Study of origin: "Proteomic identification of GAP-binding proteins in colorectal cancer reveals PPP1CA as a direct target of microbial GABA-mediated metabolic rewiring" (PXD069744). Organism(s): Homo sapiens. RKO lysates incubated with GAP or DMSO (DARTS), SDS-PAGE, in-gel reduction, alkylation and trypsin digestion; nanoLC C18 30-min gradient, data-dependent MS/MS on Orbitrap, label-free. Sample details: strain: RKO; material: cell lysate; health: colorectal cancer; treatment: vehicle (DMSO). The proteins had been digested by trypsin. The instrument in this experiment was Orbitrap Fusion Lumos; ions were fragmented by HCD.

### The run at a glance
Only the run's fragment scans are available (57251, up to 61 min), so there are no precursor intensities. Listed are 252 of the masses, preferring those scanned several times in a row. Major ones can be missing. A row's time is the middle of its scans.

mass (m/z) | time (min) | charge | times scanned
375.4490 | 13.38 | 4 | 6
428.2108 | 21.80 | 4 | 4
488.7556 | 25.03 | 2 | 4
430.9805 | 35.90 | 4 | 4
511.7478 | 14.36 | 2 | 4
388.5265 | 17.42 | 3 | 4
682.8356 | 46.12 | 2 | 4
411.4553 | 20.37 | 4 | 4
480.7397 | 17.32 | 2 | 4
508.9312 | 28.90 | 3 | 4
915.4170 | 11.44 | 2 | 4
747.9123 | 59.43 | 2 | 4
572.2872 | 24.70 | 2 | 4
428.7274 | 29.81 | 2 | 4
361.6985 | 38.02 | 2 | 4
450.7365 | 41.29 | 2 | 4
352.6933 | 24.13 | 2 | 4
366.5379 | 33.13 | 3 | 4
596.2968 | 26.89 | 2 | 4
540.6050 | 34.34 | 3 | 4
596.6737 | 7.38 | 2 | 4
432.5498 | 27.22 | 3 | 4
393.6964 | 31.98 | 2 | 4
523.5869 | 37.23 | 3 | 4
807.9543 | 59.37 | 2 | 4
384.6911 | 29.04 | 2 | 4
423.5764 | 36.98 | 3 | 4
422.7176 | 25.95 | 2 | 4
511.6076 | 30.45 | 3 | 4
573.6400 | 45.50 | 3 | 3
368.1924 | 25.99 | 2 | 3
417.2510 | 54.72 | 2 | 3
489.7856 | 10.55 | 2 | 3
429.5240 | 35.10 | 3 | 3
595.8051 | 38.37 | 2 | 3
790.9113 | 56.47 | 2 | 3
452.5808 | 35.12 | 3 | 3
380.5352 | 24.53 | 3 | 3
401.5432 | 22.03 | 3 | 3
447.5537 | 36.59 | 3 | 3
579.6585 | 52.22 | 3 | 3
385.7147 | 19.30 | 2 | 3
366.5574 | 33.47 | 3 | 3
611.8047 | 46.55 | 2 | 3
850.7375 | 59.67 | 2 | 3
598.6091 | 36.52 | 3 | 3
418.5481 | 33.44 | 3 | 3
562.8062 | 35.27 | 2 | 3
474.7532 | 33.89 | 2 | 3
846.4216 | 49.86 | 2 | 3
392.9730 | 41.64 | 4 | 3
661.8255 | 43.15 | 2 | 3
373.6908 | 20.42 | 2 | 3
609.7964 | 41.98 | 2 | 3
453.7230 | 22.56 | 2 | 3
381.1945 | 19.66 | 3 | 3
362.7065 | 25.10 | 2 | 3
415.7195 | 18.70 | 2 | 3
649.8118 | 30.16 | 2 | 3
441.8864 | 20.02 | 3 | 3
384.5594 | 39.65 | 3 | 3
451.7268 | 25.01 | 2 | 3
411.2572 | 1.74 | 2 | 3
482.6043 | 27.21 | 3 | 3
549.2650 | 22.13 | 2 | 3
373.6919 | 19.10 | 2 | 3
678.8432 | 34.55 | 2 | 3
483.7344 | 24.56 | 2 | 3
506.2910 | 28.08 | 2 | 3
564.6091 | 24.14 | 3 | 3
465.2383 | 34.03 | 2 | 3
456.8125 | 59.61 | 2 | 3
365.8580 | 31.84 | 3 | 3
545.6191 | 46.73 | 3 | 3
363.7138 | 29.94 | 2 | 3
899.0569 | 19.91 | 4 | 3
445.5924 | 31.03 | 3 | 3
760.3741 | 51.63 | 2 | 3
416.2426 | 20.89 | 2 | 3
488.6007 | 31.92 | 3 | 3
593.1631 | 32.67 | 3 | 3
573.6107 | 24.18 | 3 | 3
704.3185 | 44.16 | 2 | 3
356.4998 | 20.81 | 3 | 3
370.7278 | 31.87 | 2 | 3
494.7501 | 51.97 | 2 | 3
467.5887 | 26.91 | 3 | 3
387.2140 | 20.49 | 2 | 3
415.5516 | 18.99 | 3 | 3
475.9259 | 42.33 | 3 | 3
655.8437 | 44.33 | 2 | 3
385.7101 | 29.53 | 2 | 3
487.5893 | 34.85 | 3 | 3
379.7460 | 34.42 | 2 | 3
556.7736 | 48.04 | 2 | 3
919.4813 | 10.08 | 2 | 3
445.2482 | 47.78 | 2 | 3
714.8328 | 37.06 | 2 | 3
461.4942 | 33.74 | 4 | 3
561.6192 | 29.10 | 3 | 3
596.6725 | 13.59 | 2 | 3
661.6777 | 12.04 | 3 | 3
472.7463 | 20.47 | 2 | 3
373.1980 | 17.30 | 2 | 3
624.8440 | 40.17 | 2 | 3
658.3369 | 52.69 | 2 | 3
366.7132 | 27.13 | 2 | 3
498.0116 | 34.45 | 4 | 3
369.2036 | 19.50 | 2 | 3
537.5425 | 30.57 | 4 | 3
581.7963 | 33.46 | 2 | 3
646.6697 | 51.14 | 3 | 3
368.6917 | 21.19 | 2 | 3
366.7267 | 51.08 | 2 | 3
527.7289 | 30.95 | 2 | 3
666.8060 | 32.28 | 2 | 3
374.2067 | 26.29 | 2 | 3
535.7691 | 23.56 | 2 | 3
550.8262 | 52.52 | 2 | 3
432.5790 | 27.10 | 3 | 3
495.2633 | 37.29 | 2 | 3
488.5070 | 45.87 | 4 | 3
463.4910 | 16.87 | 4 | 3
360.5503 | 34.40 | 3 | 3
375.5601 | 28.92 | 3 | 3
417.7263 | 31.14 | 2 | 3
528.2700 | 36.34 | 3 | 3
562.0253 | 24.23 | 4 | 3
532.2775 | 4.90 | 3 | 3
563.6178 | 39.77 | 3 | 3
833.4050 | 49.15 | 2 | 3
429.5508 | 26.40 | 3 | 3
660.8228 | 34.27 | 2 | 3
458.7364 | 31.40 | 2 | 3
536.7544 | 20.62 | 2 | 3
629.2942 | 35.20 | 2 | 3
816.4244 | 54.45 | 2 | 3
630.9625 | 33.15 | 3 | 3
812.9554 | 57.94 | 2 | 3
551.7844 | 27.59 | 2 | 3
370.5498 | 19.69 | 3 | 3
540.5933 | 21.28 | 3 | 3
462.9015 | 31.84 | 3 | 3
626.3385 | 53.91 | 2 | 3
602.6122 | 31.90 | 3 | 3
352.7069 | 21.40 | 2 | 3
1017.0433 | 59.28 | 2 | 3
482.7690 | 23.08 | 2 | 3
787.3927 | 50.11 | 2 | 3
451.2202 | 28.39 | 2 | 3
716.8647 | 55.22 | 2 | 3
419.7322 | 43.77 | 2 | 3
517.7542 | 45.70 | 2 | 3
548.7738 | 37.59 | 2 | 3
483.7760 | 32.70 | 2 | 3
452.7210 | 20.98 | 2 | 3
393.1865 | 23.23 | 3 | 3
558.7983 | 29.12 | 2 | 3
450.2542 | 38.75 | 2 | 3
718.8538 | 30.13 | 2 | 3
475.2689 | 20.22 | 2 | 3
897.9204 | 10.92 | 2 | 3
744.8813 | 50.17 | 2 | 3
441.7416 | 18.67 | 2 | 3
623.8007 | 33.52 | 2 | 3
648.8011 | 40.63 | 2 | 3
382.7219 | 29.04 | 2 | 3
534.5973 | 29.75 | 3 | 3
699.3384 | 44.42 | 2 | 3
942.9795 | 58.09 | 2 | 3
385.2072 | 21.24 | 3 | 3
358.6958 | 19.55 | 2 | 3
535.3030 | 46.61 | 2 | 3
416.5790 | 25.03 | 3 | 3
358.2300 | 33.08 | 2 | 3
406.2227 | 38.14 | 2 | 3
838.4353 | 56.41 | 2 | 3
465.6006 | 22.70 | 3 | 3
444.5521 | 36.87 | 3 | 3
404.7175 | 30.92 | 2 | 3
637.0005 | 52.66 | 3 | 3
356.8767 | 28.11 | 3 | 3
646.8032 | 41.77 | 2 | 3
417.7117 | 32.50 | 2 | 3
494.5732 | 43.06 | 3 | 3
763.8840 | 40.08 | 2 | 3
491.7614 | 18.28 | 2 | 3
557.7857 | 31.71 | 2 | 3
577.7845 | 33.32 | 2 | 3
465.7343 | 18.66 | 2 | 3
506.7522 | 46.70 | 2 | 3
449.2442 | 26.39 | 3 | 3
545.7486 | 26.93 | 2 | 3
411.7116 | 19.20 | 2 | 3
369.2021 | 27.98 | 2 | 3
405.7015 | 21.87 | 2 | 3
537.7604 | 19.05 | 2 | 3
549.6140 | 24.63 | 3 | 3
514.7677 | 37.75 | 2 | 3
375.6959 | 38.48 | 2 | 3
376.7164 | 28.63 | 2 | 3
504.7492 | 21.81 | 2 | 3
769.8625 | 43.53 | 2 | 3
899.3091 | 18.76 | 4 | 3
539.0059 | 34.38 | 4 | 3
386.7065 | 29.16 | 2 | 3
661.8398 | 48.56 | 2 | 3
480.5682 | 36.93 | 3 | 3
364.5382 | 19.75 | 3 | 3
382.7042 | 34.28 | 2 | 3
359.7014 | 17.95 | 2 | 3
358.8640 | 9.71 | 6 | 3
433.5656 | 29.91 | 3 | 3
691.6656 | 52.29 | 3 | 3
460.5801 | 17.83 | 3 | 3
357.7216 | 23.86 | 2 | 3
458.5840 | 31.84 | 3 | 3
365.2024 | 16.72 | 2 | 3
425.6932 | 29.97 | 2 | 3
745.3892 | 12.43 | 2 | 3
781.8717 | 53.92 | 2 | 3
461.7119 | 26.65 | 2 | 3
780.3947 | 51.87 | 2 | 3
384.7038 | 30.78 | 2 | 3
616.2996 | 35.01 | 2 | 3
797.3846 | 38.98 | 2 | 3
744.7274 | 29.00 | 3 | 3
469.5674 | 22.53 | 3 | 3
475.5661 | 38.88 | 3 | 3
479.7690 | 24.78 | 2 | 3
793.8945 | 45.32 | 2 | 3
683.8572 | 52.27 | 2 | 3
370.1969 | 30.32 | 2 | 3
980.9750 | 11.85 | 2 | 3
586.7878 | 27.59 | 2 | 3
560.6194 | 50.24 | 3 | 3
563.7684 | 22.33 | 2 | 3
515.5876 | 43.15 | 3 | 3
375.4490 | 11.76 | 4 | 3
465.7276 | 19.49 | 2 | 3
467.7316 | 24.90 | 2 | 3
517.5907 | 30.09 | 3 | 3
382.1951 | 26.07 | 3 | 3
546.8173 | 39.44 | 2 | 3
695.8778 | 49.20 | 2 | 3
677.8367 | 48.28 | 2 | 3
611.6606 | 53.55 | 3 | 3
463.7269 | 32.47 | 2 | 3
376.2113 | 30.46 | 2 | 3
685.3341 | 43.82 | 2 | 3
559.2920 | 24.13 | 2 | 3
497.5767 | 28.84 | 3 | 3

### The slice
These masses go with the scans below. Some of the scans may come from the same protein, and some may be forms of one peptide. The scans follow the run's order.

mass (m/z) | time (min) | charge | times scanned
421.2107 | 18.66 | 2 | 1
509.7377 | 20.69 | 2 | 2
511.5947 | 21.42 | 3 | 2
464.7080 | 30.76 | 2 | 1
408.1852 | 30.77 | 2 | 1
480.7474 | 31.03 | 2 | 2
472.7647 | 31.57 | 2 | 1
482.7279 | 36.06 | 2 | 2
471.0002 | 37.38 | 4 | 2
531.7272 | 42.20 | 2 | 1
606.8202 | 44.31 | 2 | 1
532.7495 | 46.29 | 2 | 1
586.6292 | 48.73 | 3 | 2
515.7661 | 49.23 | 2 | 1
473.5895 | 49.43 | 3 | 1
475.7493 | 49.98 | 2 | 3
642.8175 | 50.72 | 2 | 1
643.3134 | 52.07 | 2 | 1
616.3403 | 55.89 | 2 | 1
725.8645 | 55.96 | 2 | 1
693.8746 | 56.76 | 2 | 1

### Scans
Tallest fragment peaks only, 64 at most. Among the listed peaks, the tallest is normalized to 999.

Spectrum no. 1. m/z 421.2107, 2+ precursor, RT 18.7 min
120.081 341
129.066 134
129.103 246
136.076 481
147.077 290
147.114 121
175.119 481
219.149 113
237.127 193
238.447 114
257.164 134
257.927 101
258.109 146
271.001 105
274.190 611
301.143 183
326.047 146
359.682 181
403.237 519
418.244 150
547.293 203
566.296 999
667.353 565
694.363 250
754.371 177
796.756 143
Candidate: SSTYEVR
Match confidence: firm
Other candidates: none in contention
Peak assignments: 136.076 imm(Y); 147.077 a_2; 175.119 y_1; 257.164 y_2-NH3; 258.109 b_3-H2O; 274.190 y_2; 403.237 y_3; 566.296 y_4; 667.353 y_5; 754.371 y_6

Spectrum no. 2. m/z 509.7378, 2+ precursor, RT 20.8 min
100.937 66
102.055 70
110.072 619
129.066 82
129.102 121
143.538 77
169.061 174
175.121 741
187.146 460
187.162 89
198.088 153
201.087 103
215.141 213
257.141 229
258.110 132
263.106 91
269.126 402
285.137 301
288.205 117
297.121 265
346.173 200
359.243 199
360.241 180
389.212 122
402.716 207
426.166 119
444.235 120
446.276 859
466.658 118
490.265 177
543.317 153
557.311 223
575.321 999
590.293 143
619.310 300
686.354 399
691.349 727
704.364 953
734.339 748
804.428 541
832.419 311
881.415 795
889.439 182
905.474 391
Candidate: HFDETVN(deam)R
Match confidence: good
Other candidates: none in contention
Peak assignments: 102.055 imm(E); 110.072 imm(H); 175.121 y_1; 257.141 a_2; 285.137 b_2; 389.212 y_3; 490.265 y_4; 619.310 y_5; 734.339 y_6; 881.415 y_7

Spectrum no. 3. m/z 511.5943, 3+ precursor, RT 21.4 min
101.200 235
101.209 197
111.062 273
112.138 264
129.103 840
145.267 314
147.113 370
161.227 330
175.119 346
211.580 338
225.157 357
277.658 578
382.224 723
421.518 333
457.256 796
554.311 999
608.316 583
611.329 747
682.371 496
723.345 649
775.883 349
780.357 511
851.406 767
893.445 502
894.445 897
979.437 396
Candidate: RGPAPQ(deam)DQAGPGGAPR
Match confidence: good
Other candidates: none in contention
Peak assignments: 175.119 y_1; 277.658 y_6^2; 382.224 b_4; 457.256 y_5; 554.311 y_6; 608.316 b_6; 611.329 y_7; 682.371 y_8; 723.345 b_7; 851.406 b_8

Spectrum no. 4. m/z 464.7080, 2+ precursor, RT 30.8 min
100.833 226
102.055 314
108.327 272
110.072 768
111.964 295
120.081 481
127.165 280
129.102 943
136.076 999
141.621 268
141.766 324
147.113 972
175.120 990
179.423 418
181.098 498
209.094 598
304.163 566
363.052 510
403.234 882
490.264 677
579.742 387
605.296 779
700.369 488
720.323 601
Candidate: (pyro)-QPDDSVER
Match confidence: firm
Other candidates: none in contention
Peak assignments: 102.055 imm(E); 175.120 y_1; 181.098 a_2; 209.094 b_2; 304.163 y_2; 403.234 y_3; 490.264 y_4; 605.296 y_5; 720.323 y_6

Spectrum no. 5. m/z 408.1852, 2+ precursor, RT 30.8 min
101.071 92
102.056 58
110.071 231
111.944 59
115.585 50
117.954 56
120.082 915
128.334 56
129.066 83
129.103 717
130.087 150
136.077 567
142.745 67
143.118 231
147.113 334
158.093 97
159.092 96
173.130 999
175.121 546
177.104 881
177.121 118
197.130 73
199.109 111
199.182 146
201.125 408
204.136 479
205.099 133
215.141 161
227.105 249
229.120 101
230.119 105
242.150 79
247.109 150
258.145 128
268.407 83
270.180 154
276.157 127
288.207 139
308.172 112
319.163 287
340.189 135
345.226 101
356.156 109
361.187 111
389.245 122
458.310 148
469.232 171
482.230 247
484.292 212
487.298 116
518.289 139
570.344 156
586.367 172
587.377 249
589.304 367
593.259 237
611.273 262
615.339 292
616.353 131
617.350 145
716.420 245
Candidate: GFEYDGK
Match confidence: firm
Other candidates: none in contention
Peak assignments: 102.056 imm(E); 120.082 imm(F); 129.103 y_1-H2O; 130.087 y_1-NH3; 136.077 imm(Y); 147.113 y_1; 177.104 a_2; 204.136 y_2; 205.099 b_2; 319.163 y_3; 482.230 y_4; 593.259 y_5-H2O; 611.273 y_5

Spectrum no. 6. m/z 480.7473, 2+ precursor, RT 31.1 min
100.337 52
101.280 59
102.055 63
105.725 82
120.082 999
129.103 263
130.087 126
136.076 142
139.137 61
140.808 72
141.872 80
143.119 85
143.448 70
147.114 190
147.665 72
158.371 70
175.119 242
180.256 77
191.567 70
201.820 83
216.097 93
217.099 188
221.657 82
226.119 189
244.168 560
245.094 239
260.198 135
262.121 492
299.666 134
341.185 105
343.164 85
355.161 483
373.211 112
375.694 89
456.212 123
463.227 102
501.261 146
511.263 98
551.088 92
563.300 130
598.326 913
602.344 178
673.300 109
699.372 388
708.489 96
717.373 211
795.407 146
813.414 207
Candidate: FNTPQQ(deam)PK
Match confidence: good
Other candidates: none in contention
Peak assignments: 120.082 imm(F); 129.103 y_1-H2O; 130.087 y_1-NH3; 147.114 y_1; 226.119 int(PQ); 244.168 y_2; 245.094 b_2-NH3; 262.121 b_2; 299.666 y_5^2; 341.185 y_6-H2O^2; 373.211 y_3; 456.212 int(TPQQ(deam)); 598.326 y_5; 699.372 y_6; 795.407 y_7-H2O; 813.414 y_7

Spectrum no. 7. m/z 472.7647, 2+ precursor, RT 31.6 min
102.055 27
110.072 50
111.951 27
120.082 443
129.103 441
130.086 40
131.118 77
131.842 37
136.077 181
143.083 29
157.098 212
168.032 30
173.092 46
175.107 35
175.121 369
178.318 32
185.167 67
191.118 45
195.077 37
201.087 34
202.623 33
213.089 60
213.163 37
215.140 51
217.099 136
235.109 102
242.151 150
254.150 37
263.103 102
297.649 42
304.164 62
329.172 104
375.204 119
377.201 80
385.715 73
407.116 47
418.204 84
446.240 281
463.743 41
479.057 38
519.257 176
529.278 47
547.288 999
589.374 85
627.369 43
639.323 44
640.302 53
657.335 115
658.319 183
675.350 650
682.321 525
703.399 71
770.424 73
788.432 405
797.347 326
Candidate: GVLQTAAER
Match confidence: firm
Other candidates: none in contention
Peak assignments: 102.055 imm(E); 129.103 a_2; 143.083 int(AA); 157.098 b_2; 173.092 int(TA); 175.121 y_1; 185.167 int(VL-CO); 201.087 int(AE); 213.163 int(VL); 242.151 int(LQ); 304.164 y_2; 329.172 y_6-H2O^2; 375.204 y_3; 385.715 y_7-H2O^2; 446.240 y_4; 529.278 y_5-H2O; 547.288 y_5; 657.335 y_6-H2O; 658.319 y_6-NH3; 675.350 y_6; 770.424 y_7-H2O; 788.432 y_7

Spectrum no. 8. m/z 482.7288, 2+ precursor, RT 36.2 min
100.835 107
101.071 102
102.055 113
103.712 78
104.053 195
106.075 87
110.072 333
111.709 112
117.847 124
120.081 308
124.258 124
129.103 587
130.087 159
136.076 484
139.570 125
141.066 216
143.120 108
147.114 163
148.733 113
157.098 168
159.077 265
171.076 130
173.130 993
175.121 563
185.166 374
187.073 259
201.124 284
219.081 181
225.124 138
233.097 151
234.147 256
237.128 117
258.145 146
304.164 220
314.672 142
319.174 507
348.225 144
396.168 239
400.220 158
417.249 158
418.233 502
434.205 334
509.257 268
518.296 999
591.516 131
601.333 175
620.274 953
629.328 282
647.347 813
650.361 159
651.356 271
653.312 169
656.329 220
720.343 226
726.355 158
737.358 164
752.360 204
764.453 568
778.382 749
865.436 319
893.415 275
Candidate: ADMETLQ(deam)R
Match confidence: firm
Other candidates: none in contention
Peak assignments: 102.055 imm(E); 104.053 imm(M); 159.077 a_2; 175.121 y_1; 187.073 b_2; 304.164 y_2; 400.220 y_3-NH3; 417.249 y_3; 518.296 y_4; 629.328 y_5-H2O; 647.347 y_5; 778.382 y_6; 893.415 y_7

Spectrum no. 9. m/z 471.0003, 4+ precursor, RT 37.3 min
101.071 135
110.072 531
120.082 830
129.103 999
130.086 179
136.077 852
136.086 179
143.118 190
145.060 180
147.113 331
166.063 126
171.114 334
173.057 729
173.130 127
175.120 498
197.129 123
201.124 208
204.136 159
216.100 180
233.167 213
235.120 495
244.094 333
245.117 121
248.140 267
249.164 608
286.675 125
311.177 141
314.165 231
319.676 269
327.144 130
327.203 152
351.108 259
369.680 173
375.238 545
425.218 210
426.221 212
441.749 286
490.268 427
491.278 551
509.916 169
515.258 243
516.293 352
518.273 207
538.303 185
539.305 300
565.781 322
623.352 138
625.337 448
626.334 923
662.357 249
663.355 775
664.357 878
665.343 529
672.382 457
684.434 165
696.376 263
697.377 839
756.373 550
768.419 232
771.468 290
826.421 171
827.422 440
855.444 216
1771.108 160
Candidate: GAKPHFITSSVEHDSIR
Match confidence: firm
Other candidates: none in contention
Peak assignments: 101.071 a_2; 110.072 imm(H); 120.082 imm(F); 175.120 y_1; 314.165 y_5^2; 319.676 b_6^2; 369.680 y_6-H2O^2; 375.238 y_3; 490.268 y_4; 491.278 b_5; 515.258 y_9^2; 565.781 y_10^2; 696.376 b_13^2; 756.373 y_6; 855.444 y_7

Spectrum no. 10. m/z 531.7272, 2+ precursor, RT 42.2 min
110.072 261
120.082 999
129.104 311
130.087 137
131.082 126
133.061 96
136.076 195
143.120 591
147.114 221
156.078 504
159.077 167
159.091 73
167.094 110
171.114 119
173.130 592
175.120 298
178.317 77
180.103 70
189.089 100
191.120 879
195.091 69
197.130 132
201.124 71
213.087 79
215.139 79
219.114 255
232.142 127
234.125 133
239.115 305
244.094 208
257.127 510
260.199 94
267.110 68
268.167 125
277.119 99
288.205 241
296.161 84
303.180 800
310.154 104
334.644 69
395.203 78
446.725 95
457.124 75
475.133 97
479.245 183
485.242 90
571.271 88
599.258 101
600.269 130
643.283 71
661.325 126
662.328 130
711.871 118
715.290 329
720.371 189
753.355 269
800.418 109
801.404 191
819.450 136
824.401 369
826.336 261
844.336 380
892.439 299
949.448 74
Candidate: AFEDDDITH
Match confidence: firm
Other candidates: none in contention
Peak assignments: 110.072 imm(H); 120.082 imm(F); 156.078 y_1; 191.120 a_2; 219.114 b_2; 239.115 y_2-H2O; 257.127 y_2; 475.133 int(EDDD); 485.242 y_4; 600.269 y_5; 715.290 y_6; 826.336 y_7-H2O; 844.336 y_7

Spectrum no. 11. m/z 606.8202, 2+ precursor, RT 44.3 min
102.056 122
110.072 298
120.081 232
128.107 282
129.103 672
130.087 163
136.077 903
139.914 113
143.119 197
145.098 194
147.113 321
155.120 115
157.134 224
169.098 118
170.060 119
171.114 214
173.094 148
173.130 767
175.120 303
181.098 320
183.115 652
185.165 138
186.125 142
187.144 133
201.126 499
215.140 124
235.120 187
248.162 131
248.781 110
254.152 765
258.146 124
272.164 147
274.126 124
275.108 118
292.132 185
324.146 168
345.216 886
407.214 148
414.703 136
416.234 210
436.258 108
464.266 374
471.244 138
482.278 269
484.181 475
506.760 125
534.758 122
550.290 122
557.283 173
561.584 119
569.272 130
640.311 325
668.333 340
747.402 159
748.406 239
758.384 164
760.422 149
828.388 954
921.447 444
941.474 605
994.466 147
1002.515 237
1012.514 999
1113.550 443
Candidate: VTALC(cam)WHPTK
Match confidence: firm
Other candidates: none in contention
Peak assignments: 110.072 imm(H); 129.103 y_1-H2O; 130.087 y_1-NH3; 145.098 int(TA-CO); 147.113 y_1; 173.094 int(TA); 173.130 a_2; 183.115 b_2-H2O; 201.126 b_2; 235.120 int(HP); 248.162 y_2; 254.152 b_3-H2O; 272.164 b_3; 274.126 int(LC(cam)); 324.146 int(WH); 345.216 y_3; 414.703 y_6^2; 464.266 y_4-H2O; 471.244 y_7^2; 482.278 y_4; 484.181 int(C(cam)WH); 506.760 y_8^2; 557.283 y_9^2; 828.388 y_6; 941.474 y_7; 1012.514 y_8; 1113.550 y_9

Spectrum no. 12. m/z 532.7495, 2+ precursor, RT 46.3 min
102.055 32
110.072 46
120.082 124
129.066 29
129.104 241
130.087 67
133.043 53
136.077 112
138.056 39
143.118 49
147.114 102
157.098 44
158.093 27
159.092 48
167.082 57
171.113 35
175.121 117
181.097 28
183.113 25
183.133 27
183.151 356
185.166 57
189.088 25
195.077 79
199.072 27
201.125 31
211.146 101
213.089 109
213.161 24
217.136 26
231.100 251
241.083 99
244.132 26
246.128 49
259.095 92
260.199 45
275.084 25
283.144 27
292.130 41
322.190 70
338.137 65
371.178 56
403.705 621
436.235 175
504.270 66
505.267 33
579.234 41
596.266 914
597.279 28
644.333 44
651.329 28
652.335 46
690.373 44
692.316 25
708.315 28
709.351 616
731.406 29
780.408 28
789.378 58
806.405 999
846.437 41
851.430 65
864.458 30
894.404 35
Candidate: EEPLC(cam)NFR
Match confidence: firm
Other candidates: none in contention
Peak assignments: 102.055 a_1; 120.082 imm(F); 133.043 imm(C(cam)); 158.093 y_1-NH3; 175.121 y_1; 183.151 int(PL-CO); 211.146 int(PL); 231.100 a_2; 241.083 b_2-H2O; 259.095 b_2; 275.084 int(C(cam)N); 322.190 y_2; 338.137 b_3-H2O; 371.178 int(PLC(cam)); 403.705 y_6^2; 436.235 y_3; 579.234 y_4-NH3; 596.266 y_4; 709.351 y_5; 789.378 y_6-NH3; 806.405 y_6

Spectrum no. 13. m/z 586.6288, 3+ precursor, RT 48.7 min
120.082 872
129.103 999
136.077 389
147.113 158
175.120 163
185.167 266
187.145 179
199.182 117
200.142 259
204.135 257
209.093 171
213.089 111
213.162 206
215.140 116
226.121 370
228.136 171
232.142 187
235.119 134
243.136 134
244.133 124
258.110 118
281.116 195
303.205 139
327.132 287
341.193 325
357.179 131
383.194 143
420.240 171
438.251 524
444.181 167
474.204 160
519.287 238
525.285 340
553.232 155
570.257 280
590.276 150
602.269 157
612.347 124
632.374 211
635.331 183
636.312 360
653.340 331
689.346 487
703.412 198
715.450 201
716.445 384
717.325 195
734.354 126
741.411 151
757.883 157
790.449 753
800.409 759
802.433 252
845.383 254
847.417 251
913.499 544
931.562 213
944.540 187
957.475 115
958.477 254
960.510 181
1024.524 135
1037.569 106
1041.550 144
Candidate: DKPDNFQLFQSPHGK
Match confidence: firm
Other candidates: none in contention
Peak assignments: 120.082 imm(F); 129.103 y_1-H2O; 147.113 y_1; 204.135 y_2; 213.089 int(PD); 226.121 b_2-H2O; 235.119 int(PH); 244.133 b_2; 327.132 int(PDN); 341.193 y_3; 420.240 y_4-H2O; 438.251 y_4; 474.204 int(PDNF); 525.285 y_5; 553.232 b_5-NH3; 570.257 b_5; 635.331 y_6-H2O; 636.312 y_6-NH3; 653.340 y_6; 717.325 b_6; 757.883 y_13^2; 800.409 y_7; 845.383 b_7; 913.499 y_8; 958.477 b_8; 1024.524 y_9-NH3; 1041.550 y_9

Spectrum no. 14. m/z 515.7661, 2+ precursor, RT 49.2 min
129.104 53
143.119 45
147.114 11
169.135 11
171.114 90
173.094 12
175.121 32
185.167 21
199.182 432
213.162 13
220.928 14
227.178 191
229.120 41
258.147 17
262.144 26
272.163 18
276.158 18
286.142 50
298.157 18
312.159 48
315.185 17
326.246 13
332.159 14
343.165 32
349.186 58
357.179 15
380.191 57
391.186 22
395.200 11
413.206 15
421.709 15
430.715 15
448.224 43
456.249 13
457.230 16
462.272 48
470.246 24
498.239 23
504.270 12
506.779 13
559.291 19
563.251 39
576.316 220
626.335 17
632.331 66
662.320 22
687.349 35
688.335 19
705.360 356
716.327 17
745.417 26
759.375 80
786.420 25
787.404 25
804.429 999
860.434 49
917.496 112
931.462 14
Candidate: VATPVDWKD
Match confidence: good
Other candidates: none in contention
Peak assignments: 143.119 a_2; 171.114 b_2; 262.144 y_2; 272.163 b_3; 380.191 y_6^2; 421.709 y_7-H2O^2; 430.715 y_7^2; 448.224 y_3; 457.230 y_8-H2O^2; 563.251 y_4; 662.320 y_5; 759.375 y_6; 931.462 y_8

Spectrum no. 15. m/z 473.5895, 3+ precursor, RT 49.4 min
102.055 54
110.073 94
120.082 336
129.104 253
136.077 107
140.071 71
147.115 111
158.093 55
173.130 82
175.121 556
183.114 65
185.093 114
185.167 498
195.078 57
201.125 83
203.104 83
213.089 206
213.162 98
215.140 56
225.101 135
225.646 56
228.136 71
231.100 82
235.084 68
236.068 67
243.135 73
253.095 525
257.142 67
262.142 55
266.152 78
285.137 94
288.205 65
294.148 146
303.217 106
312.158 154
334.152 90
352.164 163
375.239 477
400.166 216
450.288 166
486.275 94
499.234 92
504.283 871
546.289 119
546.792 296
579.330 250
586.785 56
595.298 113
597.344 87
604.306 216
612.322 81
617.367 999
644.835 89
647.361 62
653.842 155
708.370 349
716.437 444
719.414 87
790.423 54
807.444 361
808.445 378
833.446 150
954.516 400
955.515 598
Candidate: LVN(deam)HFVEEFKR
Match confidence: firm
Other candidates: none in contention
Peak assignments: 102.055 imm(E); 110.073 imm(H); 120.082 imm(F); 158.093 y_1-NH3; 175.121 y_1; 185.167 a_2; 213.162 b_2; 225.646 y_3^2; 303.217 y_2; 352.164 int(VN(deam)H); 400.166 int(N(deam)HF); 450.288 y_3; 499.234 int(VN(deam)HF); 546.289 y_8^2; 579.330 y_4; 595.298 b_5-NH3; 612.322 b_5; 644.835 y_10-NH3^2; 708.370 y_5; 790.423 y_6-NH3; 807.444 y_6; 808.445 y_6 13C; 954.516 y_7

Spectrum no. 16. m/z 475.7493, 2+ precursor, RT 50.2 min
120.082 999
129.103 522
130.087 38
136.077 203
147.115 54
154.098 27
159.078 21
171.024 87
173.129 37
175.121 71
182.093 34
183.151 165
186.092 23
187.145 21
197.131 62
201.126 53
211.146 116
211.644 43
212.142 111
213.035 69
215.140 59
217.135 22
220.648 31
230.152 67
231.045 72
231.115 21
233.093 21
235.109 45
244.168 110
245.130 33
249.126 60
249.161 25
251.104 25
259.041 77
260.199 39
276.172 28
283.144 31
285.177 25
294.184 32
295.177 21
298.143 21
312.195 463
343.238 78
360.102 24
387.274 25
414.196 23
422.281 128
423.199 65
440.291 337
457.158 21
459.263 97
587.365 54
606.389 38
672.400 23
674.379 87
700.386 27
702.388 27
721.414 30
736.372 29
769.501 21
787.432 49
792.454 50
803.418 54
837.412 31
Candidate: YDDISLPK
Match confidence: tentative
Other candidates: ITTDEMIK (speculative)
The evidence is split between these peptides.
Peak assignments (first sequence): 129.103 y_1-H2O; 130.087 y_1-NH3; 136.077 imm(Y); 147.115 y_1; 244.168 y_2; 251.104 a_2; 672.400 y_6; 787.432 y_7

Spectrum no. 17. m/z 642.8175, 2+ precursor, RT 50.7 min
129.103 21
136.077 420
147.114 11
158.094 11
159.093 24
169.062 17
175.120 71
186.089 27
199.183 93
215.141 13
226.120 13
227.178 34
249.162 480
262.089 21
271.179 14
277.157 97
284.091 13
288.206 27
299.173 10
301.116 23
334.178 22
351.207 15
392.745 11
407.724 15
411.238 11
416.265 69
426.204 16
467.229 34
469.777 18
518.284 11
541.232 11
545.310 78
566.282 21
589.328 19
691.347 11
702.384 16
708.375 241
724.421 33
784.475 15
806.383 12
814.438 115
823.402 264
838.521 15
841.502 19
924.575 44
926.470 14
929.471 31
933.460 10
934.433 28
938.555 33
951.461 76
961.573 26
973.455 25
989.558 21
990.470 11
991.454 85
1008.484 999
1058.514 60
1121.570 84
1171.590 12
Candidate: YLGQDYEQLR
Match confidence: firm
Other candidates: none in contention
Peak assignments: 136.077 imm(Y); 158.094 y_1-NH3; 175.120 y_1; 186.089 int(GQ); 249.162 a_2; 271.179 y_2-NH3; 277.157 b_2; 288.206 y_2; 299.173 int(LGQ); 301.116 int(GQD); 334.178 b_3; 416.265 y_3; 467.229 y_7-H2O^2; 545.310 y_4; 691.347 y_5-NH3; 708.375 y_5; 806.383 y_6-NH3; 823.402 y_6; 933.460 y_7-H2O; 934.433 y_7-NH3; 951.461 y_7; 990.470 y_8-H2O; 991.454 y_8-NH3; 1008.484 y_8; 1121.570 y_9
Probably mixed in: LLEDPQAEIEK (2+), giving 147.114 y_1; 227.178 b_2; 518.284 y_4; 589.328 y_5; 814.438 y_7; 929.471 y_8; 1058.514 y_9; 1171.590 y_10

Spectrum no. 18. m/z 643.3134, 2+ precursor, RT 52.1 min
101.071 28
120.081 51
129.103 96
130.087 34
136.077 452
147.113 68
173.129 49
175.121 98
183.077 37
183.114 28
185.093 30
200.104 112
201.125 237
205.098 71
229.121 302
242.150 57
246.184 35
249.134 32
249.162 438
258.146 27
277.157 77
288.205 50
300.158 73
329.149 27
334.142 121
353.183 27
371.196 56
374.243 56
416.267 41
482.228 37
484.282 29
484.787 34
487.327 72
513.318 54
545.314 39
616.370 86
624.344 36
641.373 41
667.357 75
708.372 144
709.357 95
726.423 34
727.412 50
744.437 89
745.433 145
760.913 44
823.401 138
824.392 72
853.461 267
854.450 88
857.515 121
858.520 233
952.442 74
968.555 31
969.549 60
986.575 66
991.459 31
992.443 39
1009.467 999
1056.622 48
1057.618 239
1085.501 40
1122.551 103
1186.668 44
Relative to scan 17, the neutral mass is about 0.99 Da heavier. Shared peaks include scan 17's b_2, y_1, y_2, y_3, y_4, y_5 and y_6. Moved by the same mass: that scan's y_7 to 952.442, y_8 to 1009.467, y_9 to 1122.551.
Candidate: YLGQ(deam)DYEQLR
Match confidence: firm
Other candidates: none in contention
Peak assignments: 101.071 imm(Q); 136.077 imm(Y); 175.121 y_1; 242.150 int(QL); 249.162 a_2; 277.157 b_2; 288.205 y_2; 300.158 int(LGQ(deam)); 353.183 int(EQL-H2O); 371.196 int(EQL); 416.267 y_3; 545.314 y_4; 708.372 y_5; 823.401 y_6; 952.442 y_7; 991.459 y_8-H2O; 992.443 y_8-NH3; 1009.467 y_8; 1122.551 y_9

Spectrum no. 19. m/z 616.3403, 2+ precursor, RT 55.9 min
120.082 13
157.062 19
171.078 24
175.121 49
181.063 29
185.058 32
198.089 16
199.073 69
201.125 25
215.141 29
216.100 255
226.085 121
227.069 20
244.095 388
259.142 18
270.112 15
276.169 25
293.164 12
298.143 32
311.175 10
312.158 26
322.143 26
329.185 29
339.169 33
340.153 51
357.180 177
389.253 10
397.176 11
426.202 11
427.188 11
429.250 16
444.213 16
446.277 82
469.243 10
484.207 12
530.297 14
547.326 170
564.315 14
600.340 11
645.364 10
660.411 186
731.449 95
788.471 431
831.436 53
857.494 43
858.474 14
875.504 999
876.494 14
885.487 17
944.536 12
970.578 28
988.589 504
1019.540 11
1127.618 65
Candidate: NELSGALTGLTR
Match confidence: firm
Other candidates: none in contention
Peak assignments: 175.121 y_1; 201.125 int(LS); 215.141 int(LT); 216.100 a_2; 226.085 b_2-H2O; 227.069 b_2-NH3; 244.095 b_2; 259.142 y_2-NH3; 276.169 y_2; 329.185 a_3; 339.169 b_3-H2O; 340.153 b_3-NH3; 357.180 b_3; 389.253 y_3; 426.202 b_4-H2O; 427.188 b_4-NH3; 429.250 y_4-NH3; 444.213 b_4; 446.277 y_4; 484.207 b_5-NH3; 530.297 y_5-NH3; 547.326 y_5; 660.411 y_6; 731.449 y_7; 788.471 y_8; 857.494 y_9-H2O; 858.474 y_9-NH3; 875.504 y_9; 970.578 y_10-H2O; 988.589 y_10

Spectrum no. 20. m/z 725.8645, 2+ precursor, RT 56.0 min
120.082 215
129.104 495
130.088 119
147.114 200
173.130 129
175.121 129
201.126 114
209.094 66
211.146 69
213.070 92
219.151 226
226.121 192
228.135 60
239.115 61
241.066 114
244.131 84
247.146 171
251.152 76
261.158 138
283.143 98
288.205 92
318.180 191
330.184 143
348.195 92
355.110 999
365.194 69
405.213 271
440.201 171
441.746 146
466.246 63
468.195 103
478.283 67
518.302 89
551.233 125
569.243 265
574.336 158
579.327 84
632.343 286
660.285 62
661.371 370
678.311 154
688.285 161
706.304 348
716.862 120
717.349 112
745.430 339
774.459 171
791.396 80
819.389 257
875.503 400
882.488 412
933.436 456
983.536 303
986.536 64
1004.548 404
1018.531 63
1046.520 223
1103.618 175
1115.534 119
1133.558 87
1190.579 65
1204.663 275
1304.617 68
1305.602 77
Candidate: C(pyrocam)PNLTHLNLSGNK
Match confidence: fair
Other candidates: none in contention
Peak assignments: 129.104 y_1-H2O; 130.088 y_1-NH3; 147.114 y_1; 173.130 int(LS-CO); 201.126 int(LS); 213.070 a_2; 228.135 int(NL); 239.115 int(TH); 241.066 b_2; 244.131 y_2-NH3; 251.152 int(HL); 261.158 y_2; 318.180 y_3; 355.110 b_3; 365.194 int(HLN); 405.213 y_4; 440.201 a_4; 441.746 y_8^2; 466.246 int(NLTH); 468.195 b_4; 478.283 int(HLNL); 518.302 y_5; 551.233 b_5-H2O; 569.243 b_5; 632.343 y_6; 678.311 a_6; 706.304 b_6; 716.862 precursor-H2O^2; 717.349 precursor-NH3^2; 745.430 y_7; 791.396 a_7; 819.389 b_7; 882.488 y_8; 933.436 b_8; 983.536 y_9; 1046.520 b_9; 1115.534 b_10-H2O; 1133.558 b_10; 1190.579 b_11; 1304.617 b_12

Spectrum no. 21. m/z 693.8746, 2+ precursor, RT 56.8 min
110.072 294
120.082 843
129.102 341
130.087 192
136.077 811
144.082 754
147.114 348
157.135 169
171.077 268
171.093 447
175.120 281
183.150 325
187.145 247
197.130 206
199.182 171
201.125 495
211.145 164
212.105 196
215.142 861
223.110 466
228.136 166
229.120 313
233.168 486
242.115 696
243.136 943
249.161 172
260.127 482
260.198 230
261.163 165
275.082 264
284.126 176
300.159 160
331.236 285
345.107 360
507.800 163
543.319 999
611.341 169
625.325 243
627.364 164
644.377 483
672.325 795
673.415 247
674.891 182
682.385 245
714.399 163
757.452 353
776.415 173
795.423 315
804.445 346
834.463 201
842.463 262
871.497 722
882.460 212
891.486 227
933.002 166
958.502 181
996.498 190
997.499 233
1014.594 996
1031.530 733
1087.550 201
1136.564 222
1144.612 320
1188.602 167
Candidate: LEIC(cam)NLTPDALK
Match confidence: firm
Other candidates: none in contention
Peak assignments: 129.102 y_1-H2O; 130.087 y_1-NH3; 147.114 y_1; 215.142 a_2; 243.136 b_2; 260.198 y_2; 284.126 int(PDA); 300.159 int(DAL); 331.236 y_3; 543.319 y_5; 757.452 y_7; 871.497 y_8; 1031.530 y_9; 1144.612 y_10

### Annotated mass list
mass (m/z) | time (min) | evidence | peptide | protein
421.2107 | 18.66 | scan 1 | SSTYEVR | ISG15
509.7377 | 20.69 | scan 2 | HFDETVN(deam)R | RPN1
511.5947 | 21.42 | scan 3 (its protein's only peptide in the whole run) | RGPAPQ(deam)DQAGPGGAPR | CLPTM1 (rests on one peptide)
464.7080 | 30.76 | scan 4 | (pyro)-QPDDSVER | YARS2
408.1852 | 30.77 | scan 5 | GFEYDGK | NLN
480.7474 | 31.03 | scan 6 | FNTPQQ(deam)PK | OLA1
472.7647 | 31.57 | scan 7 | GVLQTAAER | GEMIN5
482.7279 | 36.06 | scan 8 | ADMETLQ(deam)R | TARS1
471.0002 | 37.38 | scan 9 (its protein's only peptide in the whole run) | GAKPHFITSSVEHDSIR | SCLY (rests on one peptide)
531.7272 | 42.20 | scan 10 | AFEDDDITH | OLA1
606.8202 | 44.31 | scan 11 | VTALC(cam)WHPTK | GEMIN5
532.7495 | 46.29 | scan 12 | EEPLC(cam)NFR | GEMIN5
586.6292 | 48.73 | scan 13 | DKPDNFQLFQSPHGK | TF of Bos taurus, a contaminant
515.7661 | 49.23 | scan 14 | VATPVDWKD | PRDX6
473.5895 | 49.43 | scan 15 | LVN(deam)HFVEEFKR | HSPA1A
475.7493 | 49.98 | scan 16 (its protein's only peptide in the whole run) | YDDISLPK (uncertain) | ST7 (or a close relative), if the peptide is right (rests on one peptide)
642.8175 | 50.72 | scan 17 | YLGQDYEQLR | CAPN1
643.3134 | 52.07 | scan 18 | YLGQ(deam)DYEQLR | CAPN1
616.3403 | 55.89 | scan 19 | NELSGALTGLTR | TARS1
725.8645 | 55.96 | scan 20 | C(pyrocam)PNLTHLNLSGNK (uncertain) | ANP32A, if the peptide is right
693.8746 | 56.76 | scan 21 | LEIC(cam)NLTPDALK | CAPN1

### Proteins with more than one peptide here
- Scans 6 and 10: 2 peptides of Obg-like ATPase 1 (OLA1, Q9NTK5). These scans cover residues 126-134 and 387-394 of its 396 residues.
- Scans 7, 11 and 12: 3 peptides of Gem-associated protein 5 (GEMIN5, Q8TEQ6). These scans cover residues 429-438, 672-679 and 934-942 of its 1508 residues.
- Scans 8 and 19: 2 peptides of Threonine--tRNA ligase 1, cytoplasmic (TARS1, P26639). These scans cover residues 289-296 and 443-454 of its 723 residues.
- Scans 17, 18 and 21: 2 peptides of Calpain-1 catalytic subunit (CAPN1, P07384). These scans cover residues 37-46 and 348-359 of its 714 residues.